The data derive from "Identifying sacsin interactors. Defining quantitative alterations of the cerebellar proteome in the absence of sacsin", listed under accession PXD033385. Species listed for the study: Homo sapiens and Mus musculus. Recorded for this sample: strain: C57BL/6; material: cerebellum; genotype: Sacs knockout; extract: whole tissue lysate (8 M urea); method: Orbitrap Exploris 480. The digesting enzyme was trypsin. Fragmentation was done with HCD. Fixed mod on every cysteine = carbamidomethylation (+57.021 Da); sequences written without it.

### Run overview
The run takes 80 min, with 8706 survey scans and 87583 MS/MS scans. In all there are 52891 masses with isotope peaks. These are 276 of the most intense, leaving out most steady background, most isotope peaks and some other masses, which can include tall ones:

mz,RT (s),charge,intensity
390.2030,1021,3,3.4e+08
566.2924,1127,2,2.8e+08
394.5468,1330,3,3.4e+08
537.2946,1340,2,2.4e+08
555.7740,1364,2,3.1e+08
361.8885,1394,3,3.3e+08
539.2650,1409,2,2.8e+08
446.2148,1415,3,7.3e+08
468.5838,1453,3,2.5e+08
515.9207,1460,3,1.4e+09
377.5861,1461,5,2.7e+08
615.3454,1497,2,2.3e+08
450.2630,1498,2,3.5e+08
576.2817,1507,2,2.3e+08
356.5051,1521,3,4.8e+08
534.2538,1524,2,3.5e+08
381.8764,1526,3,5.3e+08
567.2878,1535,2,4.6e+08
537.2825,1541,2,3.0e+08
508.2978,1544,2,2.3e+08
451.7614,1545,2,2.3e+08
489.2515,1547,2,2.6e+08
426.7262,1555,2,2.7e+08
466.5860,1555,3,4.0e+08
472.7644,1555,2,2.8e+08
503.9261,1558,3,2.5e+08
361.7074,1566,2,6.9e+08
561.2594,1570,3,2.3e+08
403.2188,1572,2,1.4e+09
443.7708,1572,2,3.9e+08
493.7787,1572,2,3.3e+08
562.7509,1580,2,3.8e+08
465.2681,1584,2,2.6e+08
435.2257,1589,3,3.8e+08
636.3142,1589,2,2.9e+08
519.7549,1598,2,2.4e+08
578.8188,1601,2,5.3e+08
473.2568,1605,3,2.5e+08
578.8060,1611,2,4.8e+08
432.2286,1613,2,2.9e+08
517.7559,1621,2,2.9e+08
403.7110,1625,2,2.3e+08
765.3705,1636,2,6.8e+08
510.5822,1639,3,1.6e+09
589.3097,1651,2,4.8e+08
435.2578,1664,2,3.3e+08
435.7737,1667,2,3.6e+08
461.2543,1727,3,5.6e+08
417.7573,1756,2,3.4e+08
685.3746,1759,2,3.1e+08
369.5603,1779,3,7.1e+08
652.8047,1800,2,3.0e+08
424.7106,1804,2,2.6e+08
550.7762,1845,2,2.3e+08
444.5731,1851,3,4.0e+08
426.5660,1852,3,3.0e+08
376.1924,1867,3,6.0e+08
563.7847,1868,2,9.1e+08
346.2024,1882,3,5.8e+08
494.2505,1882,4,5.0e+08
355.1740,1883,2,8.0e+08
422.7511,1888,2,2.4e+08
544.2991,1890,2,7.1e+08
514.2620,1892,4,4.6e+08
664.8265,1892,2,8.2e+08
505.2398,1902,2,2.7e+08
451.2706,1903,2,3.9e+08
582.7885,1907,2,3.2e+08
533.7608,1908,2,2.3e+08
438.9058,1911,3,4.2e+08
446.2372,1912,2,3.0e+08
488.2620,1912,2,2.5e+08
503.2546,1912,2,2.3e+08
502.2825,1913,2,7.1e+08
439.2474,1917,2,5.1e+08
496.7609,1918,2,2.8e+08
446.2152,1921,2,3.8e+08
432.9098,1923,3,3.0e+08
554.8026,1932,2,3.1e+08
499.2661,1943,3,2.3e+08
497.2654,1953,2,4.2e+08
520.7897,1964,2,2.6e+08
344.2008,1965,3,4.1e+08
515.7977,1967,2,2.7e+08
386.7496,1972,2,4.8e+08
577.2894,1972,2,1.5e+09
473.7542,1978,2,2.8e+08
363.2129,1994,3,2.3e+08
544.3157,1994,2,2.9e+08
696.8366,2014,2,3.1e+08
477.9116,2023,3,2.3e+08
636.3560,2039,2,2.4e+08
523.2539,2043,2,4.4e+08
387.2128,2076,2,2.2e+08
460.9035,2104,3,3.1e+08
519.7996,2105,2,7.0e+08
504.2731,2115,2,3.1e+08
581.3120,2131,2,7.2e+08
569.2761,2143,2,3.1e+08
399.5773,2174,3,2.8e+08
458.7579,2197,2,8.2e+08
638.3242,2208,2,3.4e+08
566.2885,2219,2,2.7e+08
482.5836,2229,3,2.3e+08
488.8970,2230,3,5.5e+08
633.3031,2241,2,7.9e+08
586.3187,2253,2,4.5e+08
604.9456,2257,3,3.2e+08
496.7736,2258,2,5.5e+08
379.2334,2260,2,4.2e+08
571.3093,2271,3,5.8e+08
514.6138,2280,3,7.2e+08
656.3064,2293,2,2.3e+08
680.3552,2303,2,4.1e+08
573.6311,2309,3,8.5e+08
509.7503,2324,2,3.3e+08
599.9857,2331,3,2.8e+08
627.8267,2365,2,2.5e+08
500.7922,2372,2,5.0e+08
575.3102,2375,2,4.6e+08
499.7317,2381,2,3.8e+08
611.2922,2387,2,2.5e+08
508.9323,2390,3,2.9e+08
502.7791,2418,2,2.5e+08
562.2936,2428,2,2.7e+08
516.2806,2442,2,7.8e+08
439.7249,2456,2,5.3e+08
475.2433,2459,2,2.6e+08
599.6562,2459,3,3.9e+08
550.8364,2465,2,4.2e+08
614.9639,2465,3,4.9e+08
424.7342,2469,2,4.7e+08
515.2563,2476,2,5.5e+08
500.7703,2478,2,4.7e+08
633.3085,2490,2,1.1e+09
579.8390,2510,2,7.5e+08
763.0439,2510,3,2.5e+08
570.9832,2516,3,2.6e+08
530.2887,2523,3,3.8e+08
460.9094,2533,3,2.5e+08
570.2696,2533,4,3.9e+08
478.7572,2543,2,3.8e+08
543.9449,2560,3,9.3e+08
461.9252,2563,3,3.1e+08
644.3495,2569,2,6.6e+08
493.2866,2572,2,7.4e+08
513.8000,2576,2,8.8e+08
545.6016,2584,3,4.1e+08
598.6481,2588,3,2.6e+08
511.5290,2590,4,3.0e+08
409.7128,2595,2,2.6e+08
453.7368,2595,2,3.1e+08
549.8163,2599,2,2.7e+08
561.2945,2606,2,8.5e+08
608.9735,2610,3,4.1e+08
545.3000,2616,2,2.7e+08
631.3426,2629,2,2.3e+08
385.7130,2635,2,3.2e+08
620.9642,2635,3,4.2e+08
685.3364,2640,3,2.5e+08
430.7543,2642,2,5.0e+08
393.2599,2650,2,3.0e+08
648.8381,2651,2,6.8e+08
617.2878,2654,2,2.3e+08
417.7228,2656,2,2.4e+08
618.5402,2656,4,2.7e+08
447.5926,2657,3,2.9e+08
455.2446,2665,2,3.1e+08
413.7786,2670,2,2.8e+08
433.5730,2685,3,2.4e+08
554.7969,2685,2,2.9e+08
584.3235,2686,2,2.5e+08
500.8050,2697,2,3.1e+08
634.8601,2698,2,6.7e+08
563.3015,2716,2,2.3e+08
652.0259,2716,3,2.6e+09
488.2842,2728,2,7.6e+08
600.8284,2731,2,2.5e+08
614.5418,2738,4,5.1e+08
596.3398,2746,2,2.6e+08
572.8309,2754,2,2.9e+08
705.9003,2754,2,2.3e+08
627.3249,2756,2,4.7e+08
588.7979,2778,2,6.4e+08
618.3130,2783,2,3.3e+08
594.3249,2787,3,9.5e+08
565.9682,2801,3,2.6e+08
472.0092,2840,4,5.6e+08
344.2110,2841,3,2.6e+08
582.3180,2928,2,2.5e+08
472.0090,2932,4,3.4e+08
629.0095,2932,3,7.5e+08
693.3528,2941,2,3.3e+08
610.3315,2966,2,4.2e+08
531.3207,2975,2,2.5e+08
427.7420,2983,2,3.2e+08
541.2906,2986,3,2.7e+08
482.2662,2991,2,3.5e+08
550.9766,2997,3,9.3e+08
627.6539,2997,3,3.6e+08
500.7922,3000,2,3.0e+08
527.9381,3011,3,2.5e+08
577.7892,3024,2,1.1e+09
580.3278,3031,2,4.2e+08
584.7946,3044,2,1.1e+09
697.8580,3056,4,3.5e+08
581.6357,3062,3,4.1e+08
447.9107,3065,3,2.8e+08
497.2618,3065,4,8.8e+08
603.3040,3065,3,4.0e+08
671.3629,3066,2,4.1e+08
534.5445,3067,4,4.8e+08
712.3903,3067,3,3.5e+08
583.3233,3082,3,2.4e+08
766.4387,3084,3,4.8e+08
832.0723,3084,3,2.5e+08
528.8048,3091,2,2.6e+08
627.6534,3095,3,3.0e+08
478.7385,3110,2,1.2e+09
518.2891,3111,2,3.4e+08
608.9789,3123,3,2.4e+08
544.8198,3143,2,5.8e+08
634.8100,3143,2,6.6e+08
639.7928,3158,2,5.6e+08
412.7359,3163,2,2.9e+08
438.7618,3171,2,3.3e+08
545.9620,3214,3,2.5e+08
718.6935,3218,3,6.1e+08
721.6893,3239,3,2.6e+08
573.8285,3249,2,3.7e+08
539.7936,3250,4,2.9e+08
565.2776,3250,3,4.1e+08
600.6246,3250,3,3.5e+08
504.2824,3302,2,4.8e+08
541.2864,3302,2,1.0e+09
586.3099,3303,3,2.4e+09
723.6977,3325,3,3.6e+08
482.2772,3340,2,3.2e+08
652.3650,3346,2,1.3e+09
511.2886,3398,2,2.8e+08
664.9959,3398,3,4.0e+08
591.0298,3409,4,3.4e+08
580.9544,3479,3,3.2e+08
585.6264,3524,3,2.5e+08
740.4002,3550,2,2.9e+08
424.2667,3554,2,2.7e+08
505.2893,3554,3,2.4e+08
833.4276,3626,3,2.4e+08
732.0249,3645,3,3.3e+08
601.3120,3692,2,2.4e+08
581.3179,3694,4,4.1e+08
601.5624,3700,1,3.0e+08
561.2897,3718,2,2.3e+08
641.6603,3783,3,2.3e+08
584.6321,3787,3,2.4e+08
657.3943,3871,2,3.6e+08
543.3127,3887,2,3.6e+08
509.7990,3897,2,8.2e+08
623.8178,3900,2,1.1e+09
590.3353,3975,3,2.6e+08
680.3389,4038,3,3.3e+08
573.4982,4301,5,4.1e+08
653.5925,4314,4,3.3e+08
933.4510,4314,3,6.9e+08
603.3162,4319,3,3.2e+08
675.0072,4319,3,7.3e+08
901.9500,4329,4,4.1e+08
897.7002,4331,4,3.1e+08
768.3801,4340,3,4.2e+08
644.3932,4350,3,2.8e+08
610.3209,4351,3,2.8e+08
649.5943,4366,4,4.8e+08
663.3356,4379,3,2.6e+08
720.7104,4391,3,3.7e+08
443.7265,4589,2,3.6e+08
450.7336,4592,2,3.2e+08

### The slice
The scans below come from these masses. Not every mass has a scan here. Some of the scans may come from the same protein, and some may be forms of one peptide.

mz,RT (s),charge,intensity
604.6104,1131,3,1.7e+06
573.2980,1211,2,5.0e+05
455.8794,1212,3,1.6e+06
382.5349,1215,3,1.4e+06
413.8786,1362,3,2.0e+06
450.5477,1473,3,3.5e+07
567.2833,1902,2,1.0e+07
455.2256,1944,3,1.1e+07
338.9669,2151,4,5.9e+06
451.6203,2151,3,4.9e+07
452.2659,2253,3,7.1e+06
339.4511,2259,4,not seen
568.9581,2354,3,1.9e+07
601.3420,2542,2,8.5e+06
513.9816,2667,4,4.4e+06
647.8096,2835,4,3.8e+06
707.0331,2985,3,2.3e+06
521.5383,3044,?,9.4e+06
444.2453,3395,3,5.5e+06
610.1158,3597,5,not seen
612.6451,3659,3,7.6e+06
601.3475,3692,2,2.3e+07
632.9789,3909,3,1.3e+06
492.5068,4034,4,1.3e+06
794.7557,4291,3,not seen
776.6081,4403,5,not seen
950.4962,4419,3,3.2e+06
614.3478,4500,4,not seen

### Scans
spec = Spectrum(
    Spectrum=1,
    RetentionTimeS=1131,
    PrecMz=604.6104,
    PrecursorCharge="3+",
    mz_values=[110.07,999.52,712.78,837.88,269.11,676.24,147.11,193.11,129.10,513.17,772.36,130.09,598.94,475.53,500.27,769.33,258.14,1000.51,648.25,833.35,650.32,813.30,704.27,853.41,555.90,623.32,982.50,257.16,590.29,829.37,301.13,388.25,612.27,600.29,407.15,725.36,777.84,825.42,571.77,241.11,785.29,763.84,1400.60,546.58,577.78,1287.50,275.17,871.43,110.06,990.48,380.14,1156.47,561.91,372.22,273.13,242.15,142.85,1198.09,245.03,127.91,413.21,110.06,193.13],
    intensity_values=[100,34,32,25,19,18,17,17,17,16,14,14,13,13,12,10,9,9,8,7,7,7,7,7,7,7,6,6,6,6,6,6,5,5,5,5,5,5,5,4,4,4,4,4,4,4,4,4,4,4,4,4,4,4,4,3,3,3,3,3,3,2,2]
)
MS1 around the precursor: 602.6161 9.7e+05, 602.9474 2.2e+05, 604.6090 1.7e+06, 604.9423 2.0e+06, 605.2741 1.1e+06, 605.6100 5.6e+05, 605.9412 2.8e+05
Suggested sequence: HMEDYHPDRQDIQK
Estimated probability: 0.99
Source protein: Rho guanine nucleotide exchange factor 7 (Arhgef7, Q9ES28)
Peak annotations: y1+ 147.11, y2+ 275.17, y3+ 388.25, y8+ 999.52, y8++ 500.27, y10++ 650.32, y12++ 772.36, y13++ 837.88, b2+ 269.11, b4+ 513.17, b5+ 676.24, b6+ 813.30, b6++ 407.15, b11++ 712.78, b12++ 769.33, b13++ 833.35, y1-H2O+ 129.10, y1-NH3+ 130.09, y2-H2O+ 257.16, y2-NH3+ 258.14, y8-NH3+ 982.50, y12-NH3++ 763.84, y13-NH3++ 829.37, b3-H2O+ 380.14, b11-NH3++ 704.27, a2+ 241.11, int YH-CO 273.13, int YH 301.13, int PDRQD 612.27, int PDRQDI 725.36, imm. H 110.07

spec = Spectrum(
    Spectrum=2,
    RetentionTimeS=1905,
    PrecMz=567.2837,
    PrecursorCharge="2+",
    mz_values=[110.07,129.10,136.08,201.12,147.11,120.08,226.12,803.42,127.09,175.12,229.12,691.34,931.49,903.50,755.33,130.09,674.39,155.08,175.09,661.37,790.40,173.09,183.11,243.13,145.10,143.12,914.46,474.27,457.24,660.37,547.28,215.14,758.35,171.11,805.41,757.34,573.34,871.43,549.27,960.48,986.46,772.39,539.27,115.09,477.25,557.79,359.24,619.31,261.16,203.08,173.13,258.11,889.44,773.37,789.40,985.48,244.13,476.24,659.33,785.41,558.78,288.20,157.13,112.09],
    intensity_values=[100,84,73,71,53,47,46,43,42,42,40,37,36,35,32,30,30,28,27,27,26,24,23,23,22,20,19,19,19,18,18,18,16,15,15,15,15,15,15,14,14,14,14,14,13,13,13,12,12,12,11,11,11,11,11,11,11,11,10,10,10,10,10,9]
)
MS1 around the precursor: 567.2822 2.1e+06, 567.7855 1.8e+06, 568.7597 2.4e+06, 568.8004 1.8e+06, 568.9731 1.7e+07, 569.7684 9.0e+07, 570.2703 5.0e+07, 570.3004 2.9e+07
Suggested sequence: AMQETVDALR
Estimated probability: 0.99
Source protein: Kinesin-like protein KIF21A (Kif21a, Q9QXL2)
Peak annotations: y1+ 175.12, y2+ 288.20, y3+ 359.24, y4+ 474.27, y5+ 573.34, y6+ 674.39, y7+ 803.42, y8+ 931.49, b2+ 203.08, y4-NH3+ 457.24, y7-H2O+ 785.41, y8-NH3+ 914.46, a2+ 175.09, imm. R-NH3 112.09

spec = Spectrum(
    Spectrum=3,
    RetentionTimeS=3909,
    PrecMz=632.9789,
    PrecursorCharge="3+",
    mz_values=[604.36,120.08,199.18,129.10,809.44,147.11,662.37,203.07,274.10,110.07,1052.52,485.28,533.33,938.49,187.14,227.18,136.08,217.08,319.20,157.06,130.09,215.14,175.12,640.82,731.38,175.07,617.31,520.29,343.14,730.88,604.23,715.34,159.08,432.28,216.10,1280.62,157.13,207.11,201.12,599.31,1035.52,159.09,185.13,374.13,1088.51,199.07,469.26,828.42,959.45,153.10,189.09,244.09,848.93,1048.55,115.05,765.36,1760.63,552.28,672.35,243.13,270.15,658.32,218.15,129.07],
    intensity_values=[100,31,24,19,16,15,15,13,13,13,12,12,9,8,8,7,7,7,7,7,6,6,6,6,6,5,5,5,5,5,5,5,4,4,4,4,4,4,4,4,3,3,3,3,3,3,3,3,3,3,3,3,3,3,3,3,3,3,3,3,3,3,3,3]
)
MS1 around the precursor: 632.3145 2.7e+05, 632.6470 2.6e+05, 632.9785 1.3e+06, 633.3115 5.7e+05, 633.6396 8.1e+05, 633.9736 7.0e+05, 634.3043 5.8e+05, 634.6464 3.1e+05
Suggested sequence: LISESSPMNEFETLTAK
Estimated probability: 0.99
Source protein: Kinesin-like protein KIF21A (Kif21a, Q9QXL2)
Peak annotations: y1+ 147.11, y2+ 218.15, y3+ 319.20, y4+ 432.28, y5+ 533.33, y6+ 662.37, y7+ 809.44, y8+ 938.49, y9+ 1052.52, y11+ 1280.62, y11++ 640.82, b2+ 227.18, b6+ 617.31, b9+ 959.45, b10+ 1088.51, y1-H2O+ 129.10, y1-NH3+ 130.09, y2-NH3+ 201.12, y9-NH3+ 1035.52, b6-H2O+ 599.31, a2+ 199.18, int PMN 343.14, imm. F 120.08

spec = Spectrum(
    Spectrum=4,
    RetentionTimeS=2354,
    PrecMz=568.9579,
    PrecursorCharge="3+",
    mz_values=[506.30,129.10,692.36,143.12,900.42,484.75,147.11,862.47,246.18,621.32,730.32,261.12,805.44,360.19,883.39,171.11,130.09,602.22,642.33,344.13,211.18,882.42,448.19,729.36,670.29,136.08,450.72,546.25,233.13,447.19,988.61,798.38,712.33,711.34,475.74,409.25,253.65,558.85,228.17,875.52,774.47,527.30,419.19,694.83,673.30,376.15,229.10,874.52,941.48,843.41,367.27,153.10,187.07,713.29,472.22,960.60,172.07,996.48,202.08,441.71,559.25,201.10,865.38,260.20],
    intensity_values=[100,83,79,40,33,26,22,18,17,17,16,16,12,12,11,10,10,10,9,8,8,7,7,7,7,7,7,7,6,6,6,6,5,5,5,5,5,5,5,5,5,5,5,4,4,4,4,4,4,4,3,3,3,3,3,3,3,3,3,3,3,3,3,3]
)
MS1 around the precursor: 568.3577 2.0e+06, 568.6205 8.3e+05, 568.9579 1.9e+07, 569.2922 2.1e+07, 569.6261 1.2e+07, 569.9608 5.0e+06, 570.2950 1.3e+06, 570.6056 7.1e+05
Suggested sequence: GLKPMDSNGLADPYVK
Estimated probability: 0.99
Source protein: Rabphilin-3A (Rph3a, P47708)
Peak annotations: y1+ 147.11, y2+ 246.18, y3+ 409.25, y4+ 506.30, y4++ 253.65, y5+ 621.32, y6+ 692.36, y7+ 805.44, y8+ 862.47, b2+ 171.11, b5+ 527.30, b6+ 642.33, b7+ 729.36, b9+ 900.42, b9++ 450.72, y1-H2O+ 129.10, y1-NH3+ 130.09, y2-H2O+ 228.17, y13-H2O++ 694.83, b2-H2O+ 153.10, b7-H2O+ 711.34, b7-NH3+ 712.33, b9-H2O+ 882.42, b9-H2O++ 441.71, b10-NH3+ 996.48, a2+ 143.12, int NG 172.07, int AD 187.07, int PM-CO 201.10, int SN 202.08, int PM 229.10, int PY-CO 233.13, int PY 261.12, int PMD 344.13, int PYV 360.19, int DPY 376.15, int ADPY 447.19, int KPMD 472.22, int PMDSNG 602.22, imm. Y 136.08

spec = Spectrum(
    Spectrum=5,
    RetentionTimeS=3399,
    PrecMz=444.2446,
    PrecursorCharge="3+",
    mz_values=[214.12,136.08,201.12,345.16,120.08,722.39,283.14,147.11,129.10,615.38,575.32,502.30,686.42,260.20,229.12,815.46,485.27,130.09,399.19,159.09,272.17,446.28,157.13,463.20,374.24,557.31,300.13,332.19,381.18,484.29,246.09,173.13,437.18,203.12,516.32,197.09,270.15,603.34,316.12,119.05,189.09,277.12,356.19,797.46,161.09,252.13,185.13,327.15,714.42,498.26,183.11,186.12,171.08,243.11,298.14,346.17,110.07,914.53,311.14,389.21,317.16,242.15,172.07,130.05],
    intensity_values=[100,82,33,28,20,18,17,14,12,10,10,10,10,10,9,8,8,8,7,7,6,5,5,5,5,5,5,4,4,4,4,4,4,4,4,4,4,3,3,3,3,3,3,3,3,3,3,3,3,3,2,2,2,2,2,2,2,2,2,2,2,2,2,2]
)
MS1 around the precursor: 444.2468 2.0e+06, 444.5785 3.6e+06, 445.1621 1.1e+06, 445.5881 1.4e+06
Suggested sequence: DLSTVEALQNLK
Estimated probability: 0.99
Source protein: Acidic leucine-rich nuclear phosphoprotein 32 family member E (Anp32e, P97822)
Peak annotations: y1+ 147.11, y2+ 260.20, y3+ 374.24, y4+ 502.30, y5+ 615.38, y6+ 686.42, y7+ 815.46, y8+ 914.53, b2+ 229.12, y1-H2O+ 129.10, y1-NH3+ 130.09, y4-H2O+ 484.29, y4-NH3+ 485.27, y7-H2O+ 797.46, b3-H2O+ 298.14, b4-H2O+ 399.19, b5-H2O+ 498.26, a2+ 201.12, int LQN 356.19

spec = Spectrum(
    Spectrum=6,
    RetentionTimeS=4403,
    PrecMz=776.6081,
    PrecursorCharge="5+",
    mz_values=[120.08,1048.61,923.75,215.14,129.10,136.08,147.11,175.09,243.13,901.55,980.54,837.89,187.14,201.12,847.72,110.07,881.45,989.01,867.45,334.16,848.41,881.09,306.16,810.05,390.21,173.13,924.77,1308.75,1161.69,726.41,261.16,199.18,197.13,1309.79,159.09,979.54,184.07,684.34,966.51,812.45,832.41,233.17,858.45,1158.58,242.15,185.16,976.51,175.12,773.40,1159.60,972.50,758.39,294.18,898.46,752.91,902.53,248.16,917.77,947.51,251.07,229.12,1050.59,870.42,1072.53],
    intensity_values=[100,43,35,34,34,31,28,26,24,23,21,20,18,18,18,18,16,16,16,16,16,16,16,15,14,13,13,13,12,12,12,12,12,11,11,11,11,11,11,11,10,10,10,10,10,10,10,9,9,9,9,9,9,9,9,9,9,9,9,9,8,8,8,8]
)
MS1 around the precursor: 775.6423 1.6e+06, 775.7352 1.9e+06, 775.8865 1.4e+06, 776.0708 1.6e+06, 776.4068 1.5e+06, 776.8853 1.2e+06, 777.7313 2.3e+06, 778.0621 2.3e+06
Suggested sequence: no confident match

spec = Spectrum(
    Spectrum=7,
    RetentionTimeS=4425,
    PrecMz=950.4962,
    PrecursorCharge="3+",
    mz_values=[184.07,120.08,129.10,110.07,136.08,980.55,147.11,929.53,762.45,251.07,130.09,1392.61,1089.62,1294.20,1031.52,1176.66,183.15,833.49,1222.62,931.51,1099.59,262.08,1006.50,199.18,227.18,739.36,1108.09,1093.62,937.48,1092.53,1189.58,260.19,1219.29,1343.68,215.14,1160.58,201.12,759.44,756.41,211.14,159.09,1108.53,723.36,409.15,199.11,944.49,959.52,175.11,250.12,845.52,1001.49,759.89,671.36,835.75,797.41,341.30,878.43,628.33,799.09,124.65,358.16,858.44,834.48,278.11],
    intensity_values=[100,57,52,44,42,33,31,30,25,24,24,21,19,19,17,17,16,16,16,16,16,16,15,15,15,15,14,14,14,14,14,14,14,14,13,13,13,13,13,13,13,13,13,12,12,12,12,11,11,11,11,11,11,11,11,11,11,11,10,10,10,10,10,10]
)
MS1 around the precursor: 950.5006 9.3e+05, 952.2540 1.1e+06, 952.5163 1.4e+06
Suggested sequence: NM(+15.99)EEEVAITRIEQLSPFPFDLLLK picked at isotope +1
Estimated probability: 0.75
Source protein: 2-oxoglutarate dehydrogenase complex component E1 (Ogdh, Q60597), if the peptide is right
Peak annotations: y1+ 147.11, y2+ 260.19, y7+ 845.52, y9+ 1089.62, y10+ 1176.66, y22++ 1294.20, b2+ 262.08, b10+ 1189.58, y1-H2O+ 129.10, y1-NH3+ 130.09, p-NH3+++ 944.49, imm. F 120.08

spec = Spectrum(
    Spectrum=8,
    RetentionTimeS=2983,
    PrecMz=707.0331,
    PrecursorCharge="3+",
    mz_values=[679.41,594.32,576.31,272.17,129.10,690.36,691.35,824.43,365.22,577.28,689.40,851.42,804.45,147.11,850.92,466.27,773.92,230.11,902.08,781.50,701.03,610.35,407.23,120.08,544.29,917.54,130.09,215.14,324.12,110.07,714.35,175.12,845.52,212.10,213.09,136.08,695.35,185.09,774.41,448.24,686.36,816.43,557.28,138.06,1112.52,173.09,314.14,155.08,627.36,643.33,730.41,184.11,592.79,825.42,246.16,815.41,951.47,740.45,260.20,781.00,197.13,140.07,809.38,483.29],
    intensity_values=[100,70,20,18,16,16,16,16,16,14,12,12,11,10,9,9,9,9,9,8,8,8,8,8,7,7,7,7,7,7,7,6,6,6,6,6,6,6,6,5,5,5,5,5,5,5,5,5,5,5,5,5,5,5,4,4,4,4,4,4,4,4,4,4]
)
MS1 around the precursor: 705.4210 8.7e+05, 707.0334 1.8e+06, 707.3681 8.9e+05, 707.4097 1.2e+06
Suggested sequence: QTEITSATQNQLLFHM(+15.99)LK
Estimated probability: 0.99
Source protein: Kinesin-like protein KIF21A (Kif21a, Q9QXL2)
Peak annotations: y1+ 147.11, y2+ 260.20, y3+ 407.23, y4+ 544.29, y5+ 691.35, y6+ 804.45, y7+ 917.54, y13++ 773.92, y14++ 824.43, b2+ 230.11, y1-H2O+ 129.10, y1-NH3+ 130.09, y5-CH4SO+ 627.36, y6-CH4SO+ 740.45, y11-NH3++ 686.36, y14-H2O++ 815.41, b2-H2O+ 212.10, b2-NH3+ 213.09, p-H2O+++ 701.03, imm. H 110.07, imm. F 120.08

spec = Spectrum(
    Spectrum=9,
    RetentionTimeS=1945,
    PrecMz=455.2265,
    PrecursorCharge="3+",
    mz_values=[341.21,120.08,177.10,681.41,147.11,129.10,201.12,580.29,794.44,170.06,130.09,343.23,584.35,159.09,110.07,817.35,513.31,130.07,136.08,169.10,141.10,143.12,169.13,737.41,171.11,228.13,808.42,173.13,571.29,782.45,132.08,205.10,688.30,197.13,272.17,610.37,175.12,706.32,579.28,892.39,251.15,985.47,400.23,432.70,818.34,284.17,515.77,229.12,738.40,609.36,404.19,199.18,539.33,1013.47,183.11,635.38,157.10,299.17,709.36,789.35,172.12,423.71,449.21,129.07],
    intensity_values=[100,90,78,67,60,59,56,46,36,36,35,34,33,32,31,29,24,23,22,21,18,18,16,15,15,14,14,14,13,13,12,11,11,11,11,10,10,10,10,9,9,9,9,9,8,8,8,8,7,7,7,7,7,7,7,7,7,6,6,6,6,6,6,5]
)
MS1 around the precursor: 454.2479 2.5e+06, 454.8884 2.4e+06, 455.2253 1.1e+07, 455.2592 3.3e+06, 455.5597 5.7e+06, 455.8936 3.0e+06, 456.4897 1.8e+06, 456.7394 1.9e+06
Suggested sequence: GFERESWEPVK
Estimated probability: 0.99
Source protein: Calcium-dependent secretion activator 1 (Cadps, Q80TJ1)
Peak annotations: y1+ 147.11, y3+ 343.23, y3++ 172.12, y8++ 515.77, y9++ 580.29, b2+ 205.10, b6+ 706.32, b7+ 892.39, y1-H2O+ 129.10, y1-NH3+ 130.09, y9-H2O++ 571.29, b6-H2O+ 688.30, a2+ 177.10, imm. F 120.08, imm. W 159.09

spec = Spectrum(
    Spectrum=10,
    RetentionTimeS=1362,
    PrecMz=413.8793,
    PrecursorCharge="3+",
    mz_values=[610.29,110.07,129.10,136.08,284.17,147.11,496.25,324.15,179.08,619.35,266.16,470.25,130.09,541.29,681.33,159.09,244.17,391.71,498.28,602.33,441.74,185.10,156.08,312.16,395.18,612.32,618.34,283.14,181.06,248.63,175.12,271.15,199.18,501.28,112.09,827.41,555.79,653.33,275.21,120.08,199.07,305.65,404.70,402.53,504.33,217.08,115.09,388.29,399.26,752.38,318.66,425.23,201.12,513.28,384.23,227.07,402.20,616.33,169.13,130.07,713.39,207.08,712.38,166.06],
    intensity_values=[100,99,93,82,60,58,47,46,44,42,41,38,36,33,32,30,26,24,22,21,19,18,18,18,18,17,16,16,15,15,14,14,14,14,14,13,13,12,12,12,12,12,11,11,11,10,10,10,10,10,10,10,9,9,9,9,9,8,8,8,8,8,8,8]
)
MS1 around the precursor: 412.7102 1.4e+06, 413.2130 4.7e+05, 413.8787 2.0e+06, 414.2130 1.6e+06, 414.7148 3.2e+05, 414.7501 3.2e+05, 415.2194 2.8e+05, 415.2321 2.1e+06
Suggested sequence: EDIRNAAWHK
Estimated probability: 0.99
Source protein: Protein NipSnap homolog 2 (Nipsnap2, O55126)
Peak annotations: y1+ 147.11, y2+ 284.17, y3+ 470.25, y4+ 541.29, y4++ 271.15, y7++ 441.74, y8++ 498.28, y9++ 555.79, y1-H2O+ 129.10, y1-NH3+ 130.09, y2-H2O+ 266.16, b2-H2O+ 227.07, b4-H2O+ 496.25, b4-H2O++ 248.63, b5-H2O+ 610.29, b5-H2O++ 305.65, b6-H2O+ 681.33, b7-H2O+ 752.38, a2+ 217.08, int WH 324.15, int IRN 384.23, int AWH 395.18, imm. H 110.07, imm. R-NH3 112.09, imm. W 159.09

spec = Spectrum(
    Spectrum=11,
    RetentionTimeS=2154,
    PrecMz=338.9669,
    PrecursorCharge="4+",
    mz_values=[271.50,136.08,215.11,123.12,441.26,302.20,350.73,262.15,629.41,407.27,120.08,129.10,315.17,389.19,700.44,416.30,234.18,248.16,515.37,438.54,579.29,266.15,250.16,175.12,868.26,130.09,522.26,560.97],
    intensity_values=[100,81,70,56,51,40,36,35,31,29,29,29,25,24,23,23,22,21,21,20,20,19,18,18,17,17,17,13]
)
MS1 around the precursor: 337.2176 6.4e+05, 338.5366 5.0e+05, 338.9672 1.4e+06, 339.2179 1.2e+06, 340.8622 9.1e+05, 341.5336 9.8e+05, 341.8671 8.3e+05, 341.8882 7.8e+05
Suggested sequence: GRLNVLANVIRK
Estimated probability: 0.99
Source protein: 2-oxoglutarate dehydrogenase complex component E1 (Ogdh, Q60597) (or a close relative)
Peak annotations: y3+ 416.30, y4+ 515.37, y5+ 629.41, y6+ 700.44, y6++ 350.73, y7++ 407.27, b4+ 441.26, y1-H2O+ 129.10, y1-NH3+ 130.09, b5-NH3++ 262.15

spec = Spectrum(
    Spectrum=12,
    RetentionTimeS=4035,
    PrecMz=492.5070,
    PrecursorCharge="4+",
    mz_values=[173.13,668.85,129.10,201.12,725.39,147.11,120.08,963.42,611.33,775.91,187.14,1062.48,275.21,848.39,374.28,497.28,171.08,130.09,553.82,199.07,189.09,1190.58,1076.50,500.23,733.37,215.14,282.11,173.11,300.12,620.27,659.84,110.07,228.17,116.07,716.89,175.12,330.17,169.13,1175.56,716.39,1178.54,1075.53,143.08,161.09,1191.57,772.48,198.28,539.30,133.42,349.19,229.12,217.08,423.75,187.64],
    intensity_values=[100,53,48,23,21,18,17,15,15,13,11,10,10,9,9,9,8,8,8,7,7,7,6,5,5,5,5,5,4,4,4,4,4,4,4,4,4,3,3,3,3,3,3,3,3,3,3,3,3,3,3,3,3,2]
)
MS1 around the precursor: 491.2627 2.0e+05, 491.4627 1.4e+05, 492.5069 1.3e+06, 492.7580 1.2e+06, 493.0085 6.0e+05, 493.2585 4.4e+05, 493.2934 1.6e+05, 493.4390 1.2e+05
Suggested sequence: SIESTLDDLFRNSDVKK
Estimated probability: 0.99
Source protein: Agrin (Agrn, A2ASQ1)
Peak annotations: y1+ 147.11, y2+ 275.21, y3+ 374.28, y3++ 187.64, y7++ 423.75, y8++ 497.28, y9++ 553.82, y10++ 611.33, y11++ 668.85, y12++ 725.39, y13++ 775.91, b2+ 201.12, b3+ 330.17, y1-H2O+ 129.10, y1-NH3+ 130.09, y11-H2O++ 659.84, y12-H2O++ 716.39, b5-H2O+ 500.23, a2+ 173.13, int ST-CO 161.09, int ST-H2O 171.08, int TL-CO 187.14, int ST 189.09, int ES-H2O 199.07, int TL 215.14, int ES 217.08, int VK 228.17, int LD 229.12, imm. F 120.08, y12-H2O++ isotope 716.89

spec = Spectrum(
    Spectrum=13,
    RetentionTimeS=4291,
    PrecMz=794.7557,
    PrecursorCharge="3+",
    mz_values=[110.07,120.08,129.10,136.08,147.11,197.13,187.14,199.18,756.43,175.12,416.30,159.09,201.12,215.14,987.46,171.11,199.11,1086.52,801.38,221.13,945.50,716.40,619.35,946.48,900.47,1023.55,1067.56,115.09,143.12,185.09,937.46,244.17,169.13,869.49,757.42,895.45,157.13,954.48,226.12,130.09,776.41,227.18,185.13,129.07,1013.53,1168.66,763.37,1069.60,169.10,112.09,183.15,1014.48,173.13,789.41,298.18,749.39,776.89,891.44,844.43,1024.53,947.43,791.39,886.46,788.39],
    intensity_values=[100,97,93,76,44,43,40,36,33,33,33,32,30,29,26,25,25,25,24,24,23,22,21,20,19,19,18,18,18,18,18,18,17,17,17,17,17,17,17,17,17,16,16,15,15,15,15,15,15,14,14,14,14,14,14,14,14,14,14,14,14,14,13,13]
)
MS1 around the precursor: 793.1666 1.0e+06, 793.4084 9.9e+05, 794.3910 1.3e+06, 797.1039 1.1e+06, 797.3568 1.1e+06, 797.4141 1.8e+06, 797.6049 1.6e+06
Suggested sequence: LREDEGTWVQVSLLHFVPTR
Estimated probability: 0.90
Source protein: Myelin-associated glycoprotein (Mag, P20917)
Peak annotations: y1+ 175.12, y5+ 619.35, y6+ 756.43, y7+ 869.49, y9+ 1069.60, b7+ 801.38, b8+ 987.46, b9+ 1086.52, int VPT 298.18, imm. H 110.07, imm. R-NH3 112.09, imm. F 120.08, imm. W 159.09

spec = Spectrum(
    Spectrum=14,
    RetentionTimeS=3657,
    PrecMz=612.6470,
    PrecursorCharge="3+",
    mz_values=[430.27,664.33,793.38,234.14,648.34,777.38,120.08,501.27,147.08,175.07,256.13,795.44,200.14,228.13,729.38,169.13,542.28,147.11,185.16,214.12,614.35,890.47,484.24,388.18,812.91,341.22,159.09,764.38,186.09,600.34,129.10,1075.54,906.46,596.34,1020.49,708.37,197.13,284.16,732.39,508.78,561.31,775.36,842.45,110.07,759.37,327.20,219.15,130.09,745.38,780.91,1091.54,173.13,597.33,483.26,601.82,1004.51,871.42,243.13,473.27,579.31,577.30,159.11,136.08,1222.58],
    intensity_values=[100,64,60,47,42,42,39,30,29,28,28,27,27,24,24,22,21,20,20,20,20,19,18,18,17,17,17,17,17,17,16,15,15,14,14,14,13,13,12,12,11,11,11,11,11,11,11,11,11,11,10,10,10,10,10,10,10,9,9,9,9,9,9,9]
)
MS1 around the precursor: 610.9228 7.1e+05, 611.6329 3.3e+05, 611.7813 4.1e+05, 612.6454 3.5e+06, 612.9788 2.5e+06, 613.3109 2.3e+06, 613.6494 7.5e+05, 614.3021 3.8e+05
Suggested sequence: SSVNLLMANLESM(+15.99)PVSK
Estimated probability: 0.85
Also possible: SSVNLLM(+15.99)ANLESMPVSK (0.10)
Positional isomers that this scan does not fully resolve.
Source protein: Calcium-dependent secretion activator 1 (Cadps, Q80TJ1)
Peak annotations for the first candidate: y1+ 147.11, y2+ 234.14, y4+ 430.27, y5+ 577.30, y6+ 664.33, y7+ 793.38, y8+ 906.46, y9+ 1020.49, y10+ 1091.54, y11+ 1222.58, b2+ 175.07, b4+ 388.18, b5+ 501.27, b6+ 614.35, b7+ 745.38, y1-H2O+ 129.10, y1-NH3+ 130.09, y6-CH4SO+ 600.34, y7-CH4SO+ 729.38, y7-H2O+ 775.36, b3-H2O+ 256.13, b5-H2O+ 483.26, b5-NH3+ 484.24, b6-H2O+ 596.34, a2+ 147.08, a5+ 473.27, int PV-CO 169.13, int AN 186.09, int PV 197.13, int NL-CO 200.14, int VN 214.12, int NL 228.13, int LE 243.13, int PVS 284.16, int VNL 327.20, int NLL 341.22

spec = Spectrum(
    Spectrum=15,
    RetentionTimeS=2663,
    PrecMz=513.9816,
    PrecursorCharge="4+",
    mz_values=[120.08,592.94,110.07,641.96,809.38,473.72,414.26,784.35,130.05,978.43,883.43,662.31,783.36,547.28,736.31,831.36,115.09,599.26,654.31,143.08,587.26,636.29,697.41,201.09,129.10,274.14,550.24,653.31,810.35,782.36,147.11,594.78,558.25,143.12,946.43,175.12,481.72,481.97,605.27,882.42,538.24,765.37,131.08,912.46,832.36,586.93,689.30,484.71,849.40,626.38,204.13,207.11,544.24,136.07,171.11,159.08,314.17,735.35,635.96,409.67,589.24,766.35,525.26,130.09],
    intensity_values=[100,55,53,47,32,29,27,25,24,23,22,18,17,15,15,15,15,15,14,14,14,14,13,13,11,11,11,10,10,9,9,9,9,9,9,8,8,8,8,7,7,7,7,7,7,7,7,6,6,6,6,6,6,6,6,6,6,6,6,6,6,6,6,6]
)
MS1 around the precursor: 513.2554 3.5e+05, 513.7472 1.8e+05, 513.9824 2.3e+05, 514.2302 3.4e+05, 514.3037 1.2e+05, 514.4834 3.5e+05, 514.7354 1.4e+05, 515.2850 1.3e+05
Suggested sequence: (+42.01)-SFGRDMELEHFDERDK
Estimated probability: 0.99
Source protein: Serine/threonine-protein kinase DCLK1 (Dclk1, Q9JLM8)
Peak annotations: y1+ 147.11, y4+ 547.28, y4++ 274.14, y5+ 662.31, y6+ 809.38, y7+ 946.43, y7++ 473.72, y8++ 538.24, y9++ 594.78, y14+++ 592.94, y15+++ 641.96, y15++++ 481.72, b1+ 130.05, b5+ 605.27, b6+ 736.31, b8+ 978.43, y1-H2O+ 129.10, y1-NH3+ 130.09, imm. H 110.07, imm. F 120.08, y15++++ isotope 481.97

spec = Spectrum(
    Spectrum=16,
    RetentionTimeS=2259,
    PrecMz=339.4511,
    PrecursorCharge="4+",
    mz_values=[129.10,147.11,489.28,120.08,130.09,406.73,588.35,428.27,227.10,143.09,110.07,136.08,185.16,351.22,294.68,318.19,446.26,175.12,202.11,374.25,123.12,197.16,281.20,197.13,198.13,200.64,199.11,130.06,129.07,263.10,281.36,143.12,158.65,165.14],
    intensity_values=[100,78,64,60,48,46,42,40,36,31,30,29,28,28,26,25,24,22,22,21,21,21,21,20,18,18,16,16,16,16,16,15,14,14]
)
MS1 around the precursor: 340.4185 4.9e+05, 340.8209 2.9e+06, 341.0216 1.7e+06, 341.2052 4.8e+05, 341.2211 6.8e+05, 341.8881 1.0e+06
Suggested sequence: KWLPELVDRAK
Estimated probability: 0.99
Source protein: Methylmalonate-semialdehyde/malonate-semialdehyde dehydrogenase [acylating], mitochondrial (Aldh6a1, Q9EQ20)
Peak annotations: y1+ 147.11, y3+ 374.25, y4+ 489.28, y5+ 588.35, y5++ 294.68, y6++ 351.22, b3+ 428.27, y1-H2O+ 129.10, y1-NH3+ 130.09, y7-H2O++ 406.73

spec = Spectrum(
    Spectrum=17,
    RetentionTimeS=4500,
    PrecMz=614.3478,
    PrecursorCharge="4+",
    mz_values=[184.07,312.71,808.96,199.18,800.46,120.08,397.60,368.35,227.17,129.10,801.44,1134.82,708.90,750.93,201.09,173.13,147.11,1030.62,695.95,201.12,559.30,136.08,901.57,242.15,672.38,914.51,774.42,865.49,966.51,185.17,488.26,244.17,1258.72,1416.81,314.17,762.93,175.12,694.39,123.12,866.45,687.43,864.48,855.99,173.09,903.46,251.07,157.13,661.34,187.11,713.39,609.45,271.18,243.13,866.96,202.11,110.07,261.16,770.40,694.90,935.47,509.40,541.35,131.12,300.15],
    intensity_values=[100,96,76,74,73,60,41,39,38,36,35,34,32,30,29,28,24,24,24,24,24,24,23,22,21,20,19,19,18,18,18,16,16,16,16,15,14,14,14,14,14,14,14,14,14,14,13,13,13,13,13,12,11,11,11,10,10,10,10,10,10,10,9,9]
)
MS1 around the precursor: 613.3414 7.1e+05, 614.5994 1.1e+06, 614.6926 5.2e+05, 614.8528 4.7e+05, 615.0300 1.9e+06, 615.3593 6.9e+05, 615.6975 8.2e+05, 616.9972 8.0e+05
Suggested sequence: no reliable match

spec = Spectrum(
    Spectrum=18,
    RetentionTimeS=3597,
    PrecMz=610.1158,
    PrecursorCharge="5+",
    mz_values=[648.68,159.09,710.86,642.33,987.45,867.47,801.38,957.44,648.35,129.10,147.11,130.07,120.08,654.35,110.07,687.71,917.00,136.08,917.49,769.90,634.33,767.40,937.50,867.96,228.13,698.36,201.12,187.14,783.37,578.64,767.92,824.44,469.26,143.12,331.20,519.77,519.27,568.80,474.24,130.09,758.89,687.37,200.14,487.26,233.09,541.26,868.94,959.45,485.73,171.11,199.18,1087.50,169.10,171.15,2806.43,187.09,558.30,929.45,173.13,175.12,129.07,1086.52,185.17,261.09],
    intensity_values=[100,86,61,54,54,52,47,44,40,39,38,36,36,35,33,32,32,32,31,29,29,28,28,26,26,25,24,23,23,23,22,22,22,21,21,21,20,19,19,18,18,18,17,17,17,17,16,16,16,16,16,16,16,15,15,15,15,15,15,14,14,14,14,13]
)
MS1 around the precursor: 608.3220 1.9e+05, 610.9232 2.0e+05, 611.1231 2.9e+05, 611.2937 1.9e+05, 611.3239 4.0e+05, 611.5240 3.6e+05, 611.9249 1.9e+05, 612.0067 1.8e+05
Compared with scan 13, this peptide measures about 664.30 Da heavier. Shared peaks include that scan's b7+, b8+, b9+ and y1+.
Suggested sequence: LREDEGTWVQVSLLHFVPTREANGHR
Estimated probability: 0.90
Source protein: Myelin-associated glycoprotein (Mag, P20917)
Peak annotations: y1+ 175.12, y9++ 519.27, y10++ 568.80, y11++ 642.33, y12++ 710.86, y12+++ 474.24, y13++ 767.40, y15++ 867.47, y15+++ 578.64, y16++ 917.00, y17+++ 654.35, y18+++ 687.37, b7+ 801.38, b8+ 987.45, b9+ 1086.52, y13-NH3++ 758.89, b7-H2O+ 783.37, a8+ 959.45, imm. H 110.07, imm. F 120.08, imm. W 159.09, y9++ isotope 519.77

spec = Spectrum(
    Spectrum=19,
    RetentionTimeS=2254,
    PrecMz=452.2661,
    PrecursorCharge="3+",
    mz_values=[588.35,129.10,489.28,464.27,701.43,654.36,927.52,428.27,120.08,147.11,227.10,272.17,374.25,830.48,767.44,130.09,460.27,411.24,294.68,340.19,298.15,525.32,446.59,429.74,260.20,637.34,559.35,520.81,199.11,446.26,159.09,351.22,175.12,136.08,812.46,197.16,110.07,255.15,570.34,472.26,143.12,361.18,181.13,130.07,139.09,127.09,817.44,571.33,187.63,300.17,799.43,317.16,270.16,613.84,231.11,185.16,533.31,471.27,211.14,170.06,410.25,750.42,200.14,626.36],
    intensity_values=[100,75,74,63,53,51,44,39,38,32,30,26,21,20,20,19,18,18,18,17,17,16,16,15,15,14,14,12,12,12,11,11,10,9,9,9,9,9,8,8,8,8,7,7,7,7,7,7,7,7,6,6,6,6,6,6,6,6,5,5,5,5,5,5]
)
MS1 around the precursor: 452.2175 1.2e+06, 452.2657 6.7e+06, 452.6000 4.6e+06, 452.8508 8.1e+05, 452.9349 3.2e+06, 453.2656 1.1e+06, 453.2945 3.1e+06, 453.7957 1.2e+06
The same neutral mass as scan 16, in a different charge state and at about the same time. Shared peaks include that scan's b3+, y1+, y3+, y4+, y5+, y5++ and y6++.
Suggested sequence: KWLPELVDRAK
Estimated probability: 0.99
Source protein: Methylmalonate-semialdehyde/malonate-semialdehyde dehydrogenase [acylating], mitochondrial (Aldh6a1, Q9EQ20)
Peak annotations: y1+ 147.11, y3+ 374.25, y3++ 187.63, y4+ 489.28, y5+ 588.35, y5++ 294.68, y6+ 701.43, y6++ 351.22, y7+ 830.48, y8+ 927.52, y8++ 464.27, y9++ 520.81, y10++ 613.84, b3+ 428.27, b4+ 525.32, b5+ 654.36, b6+ 767.44, y1-H2O+ 129.10, y1-NH3+ 130.09, y4-H2O+ 471.27, y5-H2O+ 570.34, y7-H2O+ 812.46, b2-NH3+ 298.15, b3-H2O+ 410.25, b3-NH3+ 411.24, b5-NH3+ 637.34, b6-NH3+ 750.42, a5+ 626.36, p-NH3+++ 446.59, int PE-CO 199.11, int LP 211.14, int PE 227.10, int WL-CO 272.17, int WL 300.17, int LPE 340.19, imm. W 159.09

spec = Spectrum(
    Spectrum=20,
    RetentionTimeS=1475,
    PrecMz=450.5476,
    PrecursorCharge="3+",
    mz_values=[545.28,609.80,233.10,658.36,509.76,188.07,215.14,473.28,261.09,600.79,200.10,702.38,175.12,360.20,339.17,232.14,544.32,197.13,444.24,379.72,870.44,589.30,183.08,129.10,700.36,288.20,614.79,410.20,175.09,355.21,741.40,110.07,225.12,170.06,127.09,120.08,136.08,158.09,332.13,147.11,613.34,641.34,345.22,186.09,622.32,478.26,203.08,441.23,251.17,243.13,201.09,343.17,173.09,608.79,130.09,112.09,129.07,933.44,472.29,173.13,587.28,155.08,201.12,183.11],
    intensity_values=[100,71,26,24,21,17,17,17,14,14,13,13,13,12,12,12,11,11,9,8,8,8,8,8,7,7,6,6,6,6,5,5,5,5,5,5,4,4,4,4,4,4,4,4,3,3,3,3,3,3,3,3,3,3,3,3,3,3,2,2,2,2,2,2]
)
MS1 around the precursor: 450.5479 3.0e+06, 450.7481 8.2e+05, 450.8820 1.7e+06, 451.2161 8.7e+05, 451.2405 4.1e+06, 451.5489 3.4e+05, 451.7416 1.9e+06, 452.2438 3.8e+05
Suggested sequence: MEAMEQERIGR
Estimated probability: 0.99
Source protein: Rabphilin-3A (Rph3a, P47708)
Peak annotations: y1+ 175.12, y2+ 232.14, y3+ 345.22, y4++ 251.17, y6++ 379.72, y7++ 444.24, y8++ 509.76, y9++ 545.28, y10++ 609.80, b2+ 261.09, b3+ 332.13, y1-NH3+ 158.09, y5-NH3+ 613.34, y6-NH3+ 741.40, y7-NH3+ 870.44, y10-H2O++ 600.79, a2+ 233.10, int EA-CO 173.09, int AM-CO 175.09, int EA-H2O 183.08, int EA 201.09, int AM 203.08, imm. R-NH3 112.09

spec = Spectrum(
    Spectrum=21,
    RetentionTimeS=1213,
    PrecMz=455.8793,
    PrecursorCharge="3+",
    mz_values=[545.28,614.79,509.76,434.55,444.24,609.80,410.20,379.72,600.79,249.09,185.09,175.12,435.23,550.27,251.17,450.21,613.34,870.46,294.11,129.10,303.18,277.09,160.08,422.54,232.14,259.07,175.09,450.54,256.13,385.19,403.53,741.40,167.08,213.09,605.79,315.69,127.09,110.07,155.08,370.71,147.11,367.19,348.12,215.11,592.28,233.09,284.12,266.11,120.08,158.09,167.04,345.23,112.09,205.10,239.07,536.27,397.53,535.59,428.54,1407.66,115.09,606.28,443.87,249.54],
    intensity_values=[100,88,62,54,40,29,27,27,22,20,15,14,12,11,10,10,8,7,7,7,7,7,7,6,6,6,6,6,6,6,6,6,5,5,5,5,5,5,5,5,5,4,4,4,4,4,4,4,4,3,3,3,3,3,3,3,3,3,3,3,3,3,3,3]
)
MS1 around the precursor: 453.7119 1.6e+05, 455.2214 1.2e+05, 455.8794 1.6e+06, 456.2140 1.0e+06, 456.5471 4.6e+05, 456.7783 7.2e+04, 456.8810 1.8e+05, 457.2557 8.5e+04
Against scan 20, this peptide measures about 16.00 Da heavier. Recurring here: scan 20's y2+, y3+, y4++, y6++, y7++, y8++, y9++ and y10++. Shifted by that mass: scan 20's b2+ to 277.09, b3+ to 348.12.
Suggested sequence: M(+15.99)EAMEQERIGR
Estimated probability: 0.99
Source protein: Rabphilin-3A (Rph3a, P47708)
Peak annotations: y1+ 175.12, y2+ 232.14, y3+ 345.23, y4++ 251.17, y5++ 315.69, y6++ 379.72, y7++ 444.24, y8++ 509.76, y9++ 545.28, y10++ 609.80, b2+ 277.09, b3+ 348.12, y1-NH3+ 158.09, y2-NH3+ 215.11, y5-NH3+ 613.34, y6-NH3+ 741.40, y6-H2O++ 370.71, y9-H2O++ 536.27, y10-H2O++ 600.79, b2-CH4SO+ 213.09, b2-H2O+ 259.07, b3-CH4SO+ 284.12, a2+ 249.09, p-CH4SO+++ 434.55, p-NH3+++ 450.21, imm. R-NH3 112.09

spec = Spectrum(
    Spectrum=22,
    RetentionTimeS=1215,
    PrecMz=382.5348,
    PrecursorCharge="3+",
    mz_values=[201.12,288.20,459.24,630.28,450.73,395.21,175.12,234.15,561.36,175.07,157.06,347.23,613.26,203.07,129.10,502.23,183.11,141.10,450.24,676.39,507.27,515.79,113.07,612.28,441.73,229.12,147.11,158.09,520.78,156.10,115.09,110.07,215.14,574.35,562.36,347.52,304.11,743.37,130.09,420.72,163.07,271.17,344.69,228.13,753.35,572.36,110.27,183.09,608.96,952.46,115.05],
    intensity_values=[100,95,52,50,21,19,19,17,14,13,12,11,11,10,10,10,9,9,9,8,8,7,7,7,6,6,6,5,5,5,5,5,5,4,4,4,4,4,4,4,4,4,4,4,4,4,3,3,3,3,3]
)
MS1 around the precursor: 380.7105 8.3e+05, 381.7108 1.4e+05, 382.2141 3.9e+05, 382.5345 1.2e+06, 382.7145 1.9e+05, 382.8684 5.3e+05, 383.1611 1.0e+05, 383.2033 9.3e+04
Suggested sequence: DLQTREDIR
Estimated probability: 0.99
Source protein: Protein NipSnap homolog 2 (Nipsnap2, O55126)
Peak annotations: y1+ 175.12, y2+ 288.20, y5++ 344.69, y6++ 395.21, y7++ 459.24, y8++ 515.79, b2+ 229.12, b6+ 743.37, y1-NH3+ 158.09, y2-NH3+ 271.17, y7-H2O++ 450.24, y7-NH3++ 450.73, y8-NH3++ 507.27, a2+ 201.12, int TRED 502.23

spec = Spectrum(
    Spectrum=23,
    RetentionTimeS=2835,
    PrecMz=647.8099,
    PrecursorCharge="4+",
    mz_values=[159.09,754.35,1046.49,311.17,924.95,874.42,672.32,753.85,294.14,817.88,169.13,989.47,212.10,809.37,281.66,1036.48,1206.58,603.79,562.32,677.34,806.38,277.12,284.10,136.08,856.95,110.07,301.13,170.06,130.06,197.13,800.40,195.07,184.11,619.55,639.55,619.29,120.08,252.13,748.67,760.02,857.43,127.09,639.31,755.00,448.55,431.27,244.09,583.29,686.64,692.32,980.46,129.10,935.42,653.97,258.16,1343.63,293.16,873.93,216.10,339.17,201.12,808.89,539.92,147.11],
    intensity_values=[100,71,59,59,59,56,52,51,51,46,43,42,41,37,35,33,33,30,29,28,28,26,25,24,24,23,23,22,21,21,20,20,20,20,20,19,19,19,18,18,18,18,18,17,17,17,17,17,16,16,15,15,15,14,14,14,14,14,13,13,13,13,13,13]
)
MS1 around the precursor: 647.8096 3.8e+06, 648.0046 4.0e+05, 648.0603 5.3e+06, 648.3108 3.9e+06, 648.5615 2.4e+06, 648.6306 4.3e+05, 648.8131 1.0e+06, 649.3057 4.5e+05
Suggested sequence: NPVWNETLQYHGITEEDMQRK
Estimated probability: 0.99
Source protein: Rabphilin-3A (Rph3a, P47708)
Peak annotations: y1+ 147.11, y3+ 431.27, y4+ 562.32, y4++ 281.66, y5+ 677.34, y5++ 339.17, y6+ 806.38, y7+ 935.42, y8+ 1036.48, y10+ 1206.58, y10++ 603.79, y11+ 1343.63, y11++ 672.32, y11+++ 448.55, y12++ 753.85, y13++ 817.88, y14++ 874.42, y14+++ 583.29, y15++ 924.95, y16++ 989.47, y17++ 1046.49, y18+++ 760.02, b2+ 212.10, b3+ 311.17, y1-H2O+ 129.10, y13-H2O++ 808.89, y13-NH3++ 809.37, y16-H2O++ 980.46, b2-NH3+ 195.07, b3-H2O+ 293.16, b3-NH3+ 294.14, a2+ 184.11, int PV-CO 169.13, int PV 197.13, int NE-CO 216.10, int NE 244.09, int WN 301.13, imm. H 110.07, imm. Y 136.08, imm. W 159.09, y12++ isotope 754.35

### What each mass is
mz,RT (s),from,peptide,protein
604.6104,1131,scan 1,HMEDYHPDRQDIQK,Arhgef7
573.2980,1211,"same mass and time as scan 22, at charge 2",DLQTREDIR,Nipsnap2
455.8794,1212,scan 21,M(+15.99)EAMEQERIGR,Rph3a
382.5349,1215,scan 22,DLQTREDIR,Nipsnap2
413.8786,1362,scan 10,EDIRNAAWHK,Nipsnap2
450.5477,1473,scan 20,MEAMEQERIGR,Rph3a
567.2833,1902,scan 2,AMQETVDALR,Kif21a
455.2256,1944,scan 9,GFERESWEPVK,Cadps
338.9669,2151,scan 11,GRLNVLANVIRK,Ogdh (or a close relative)
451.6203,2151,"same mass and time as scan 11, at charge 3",GRLNVLANVIRK,Ogdh (or a close relative)
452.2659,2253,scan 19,KWLPELVDRAK,Aldh6a1
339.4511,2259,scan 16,KWLPELVDRAK,Aldh6a1
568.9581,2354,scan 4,GLKPMDSNGLADPYVK,Rph3a
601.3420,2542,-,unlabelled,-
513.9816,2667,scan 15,(+42.01)-SFGRDMELEHFDERDK,Dclk1
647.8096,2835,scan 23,NPVWNETLQYHGITEEDMQRK,Rph3a
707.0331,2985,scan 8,QTEITSATQNQLLFHM(+15.99)LK,Kif21a
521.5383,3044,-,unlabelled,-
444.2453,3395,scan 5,DLSTVEALQNLK,Anp32e
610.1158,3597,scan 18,LREDEGTWVQVSLLHFVPTREANGHR,Mag
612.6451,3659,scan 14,SSVNLLMANLESM(+15.99)PVSK (site uncertain),Cadps
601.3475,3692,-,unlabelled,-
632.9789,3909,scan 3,LISESSPMNEFETLTAK,Kif21a
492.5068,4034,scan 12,SIESTLDDLFRNSDVKK,Agrn
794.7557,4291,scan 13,LREDEGTWVQVSLLHFVPTR,Mag
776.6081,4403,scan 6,unlabelled,-
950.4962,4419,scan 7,NM(+15.99)EEEVAITRIEQLSPFPFDLLLK picked at isotope +1 (uncertain),"Ogdh, if the peptide is right"
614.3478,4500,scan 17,unlabelled,-

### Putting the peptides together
- Scans 2, 3 and 8: 3 peptides of Kinesin-like protein KIF21A (Kif21a, Q9QXL2). These scans cover residues 253-269, 441-450 and 1073-1090 of its 1672 residues.
- Scans 4, 20, 21 and 23: 3 peptides of Rabphilin-3A (Rph3a, P47708). These scans cover residues 64-74, 405-420 and 443-463 of its 681 residues.
- Scans 9 and 14: 2 peptides of Calcium-dependent secretion activator 1 (Cadps, Q80TJ1). These scans cover residues 343-359 and 1001-1011 of its 1355 residues.
- Scans 10 and 22: 2 peptides of Protein NipSnap homolog 2 (Nipsnap2, O55126). These scans cover residues 236-250 of its 281 residues.
- Scans 13 and 18: 2 peptides of Myelin-associated glycoprotein (Mag, P20917). These scans cover residues 189-214 of its 627 residues.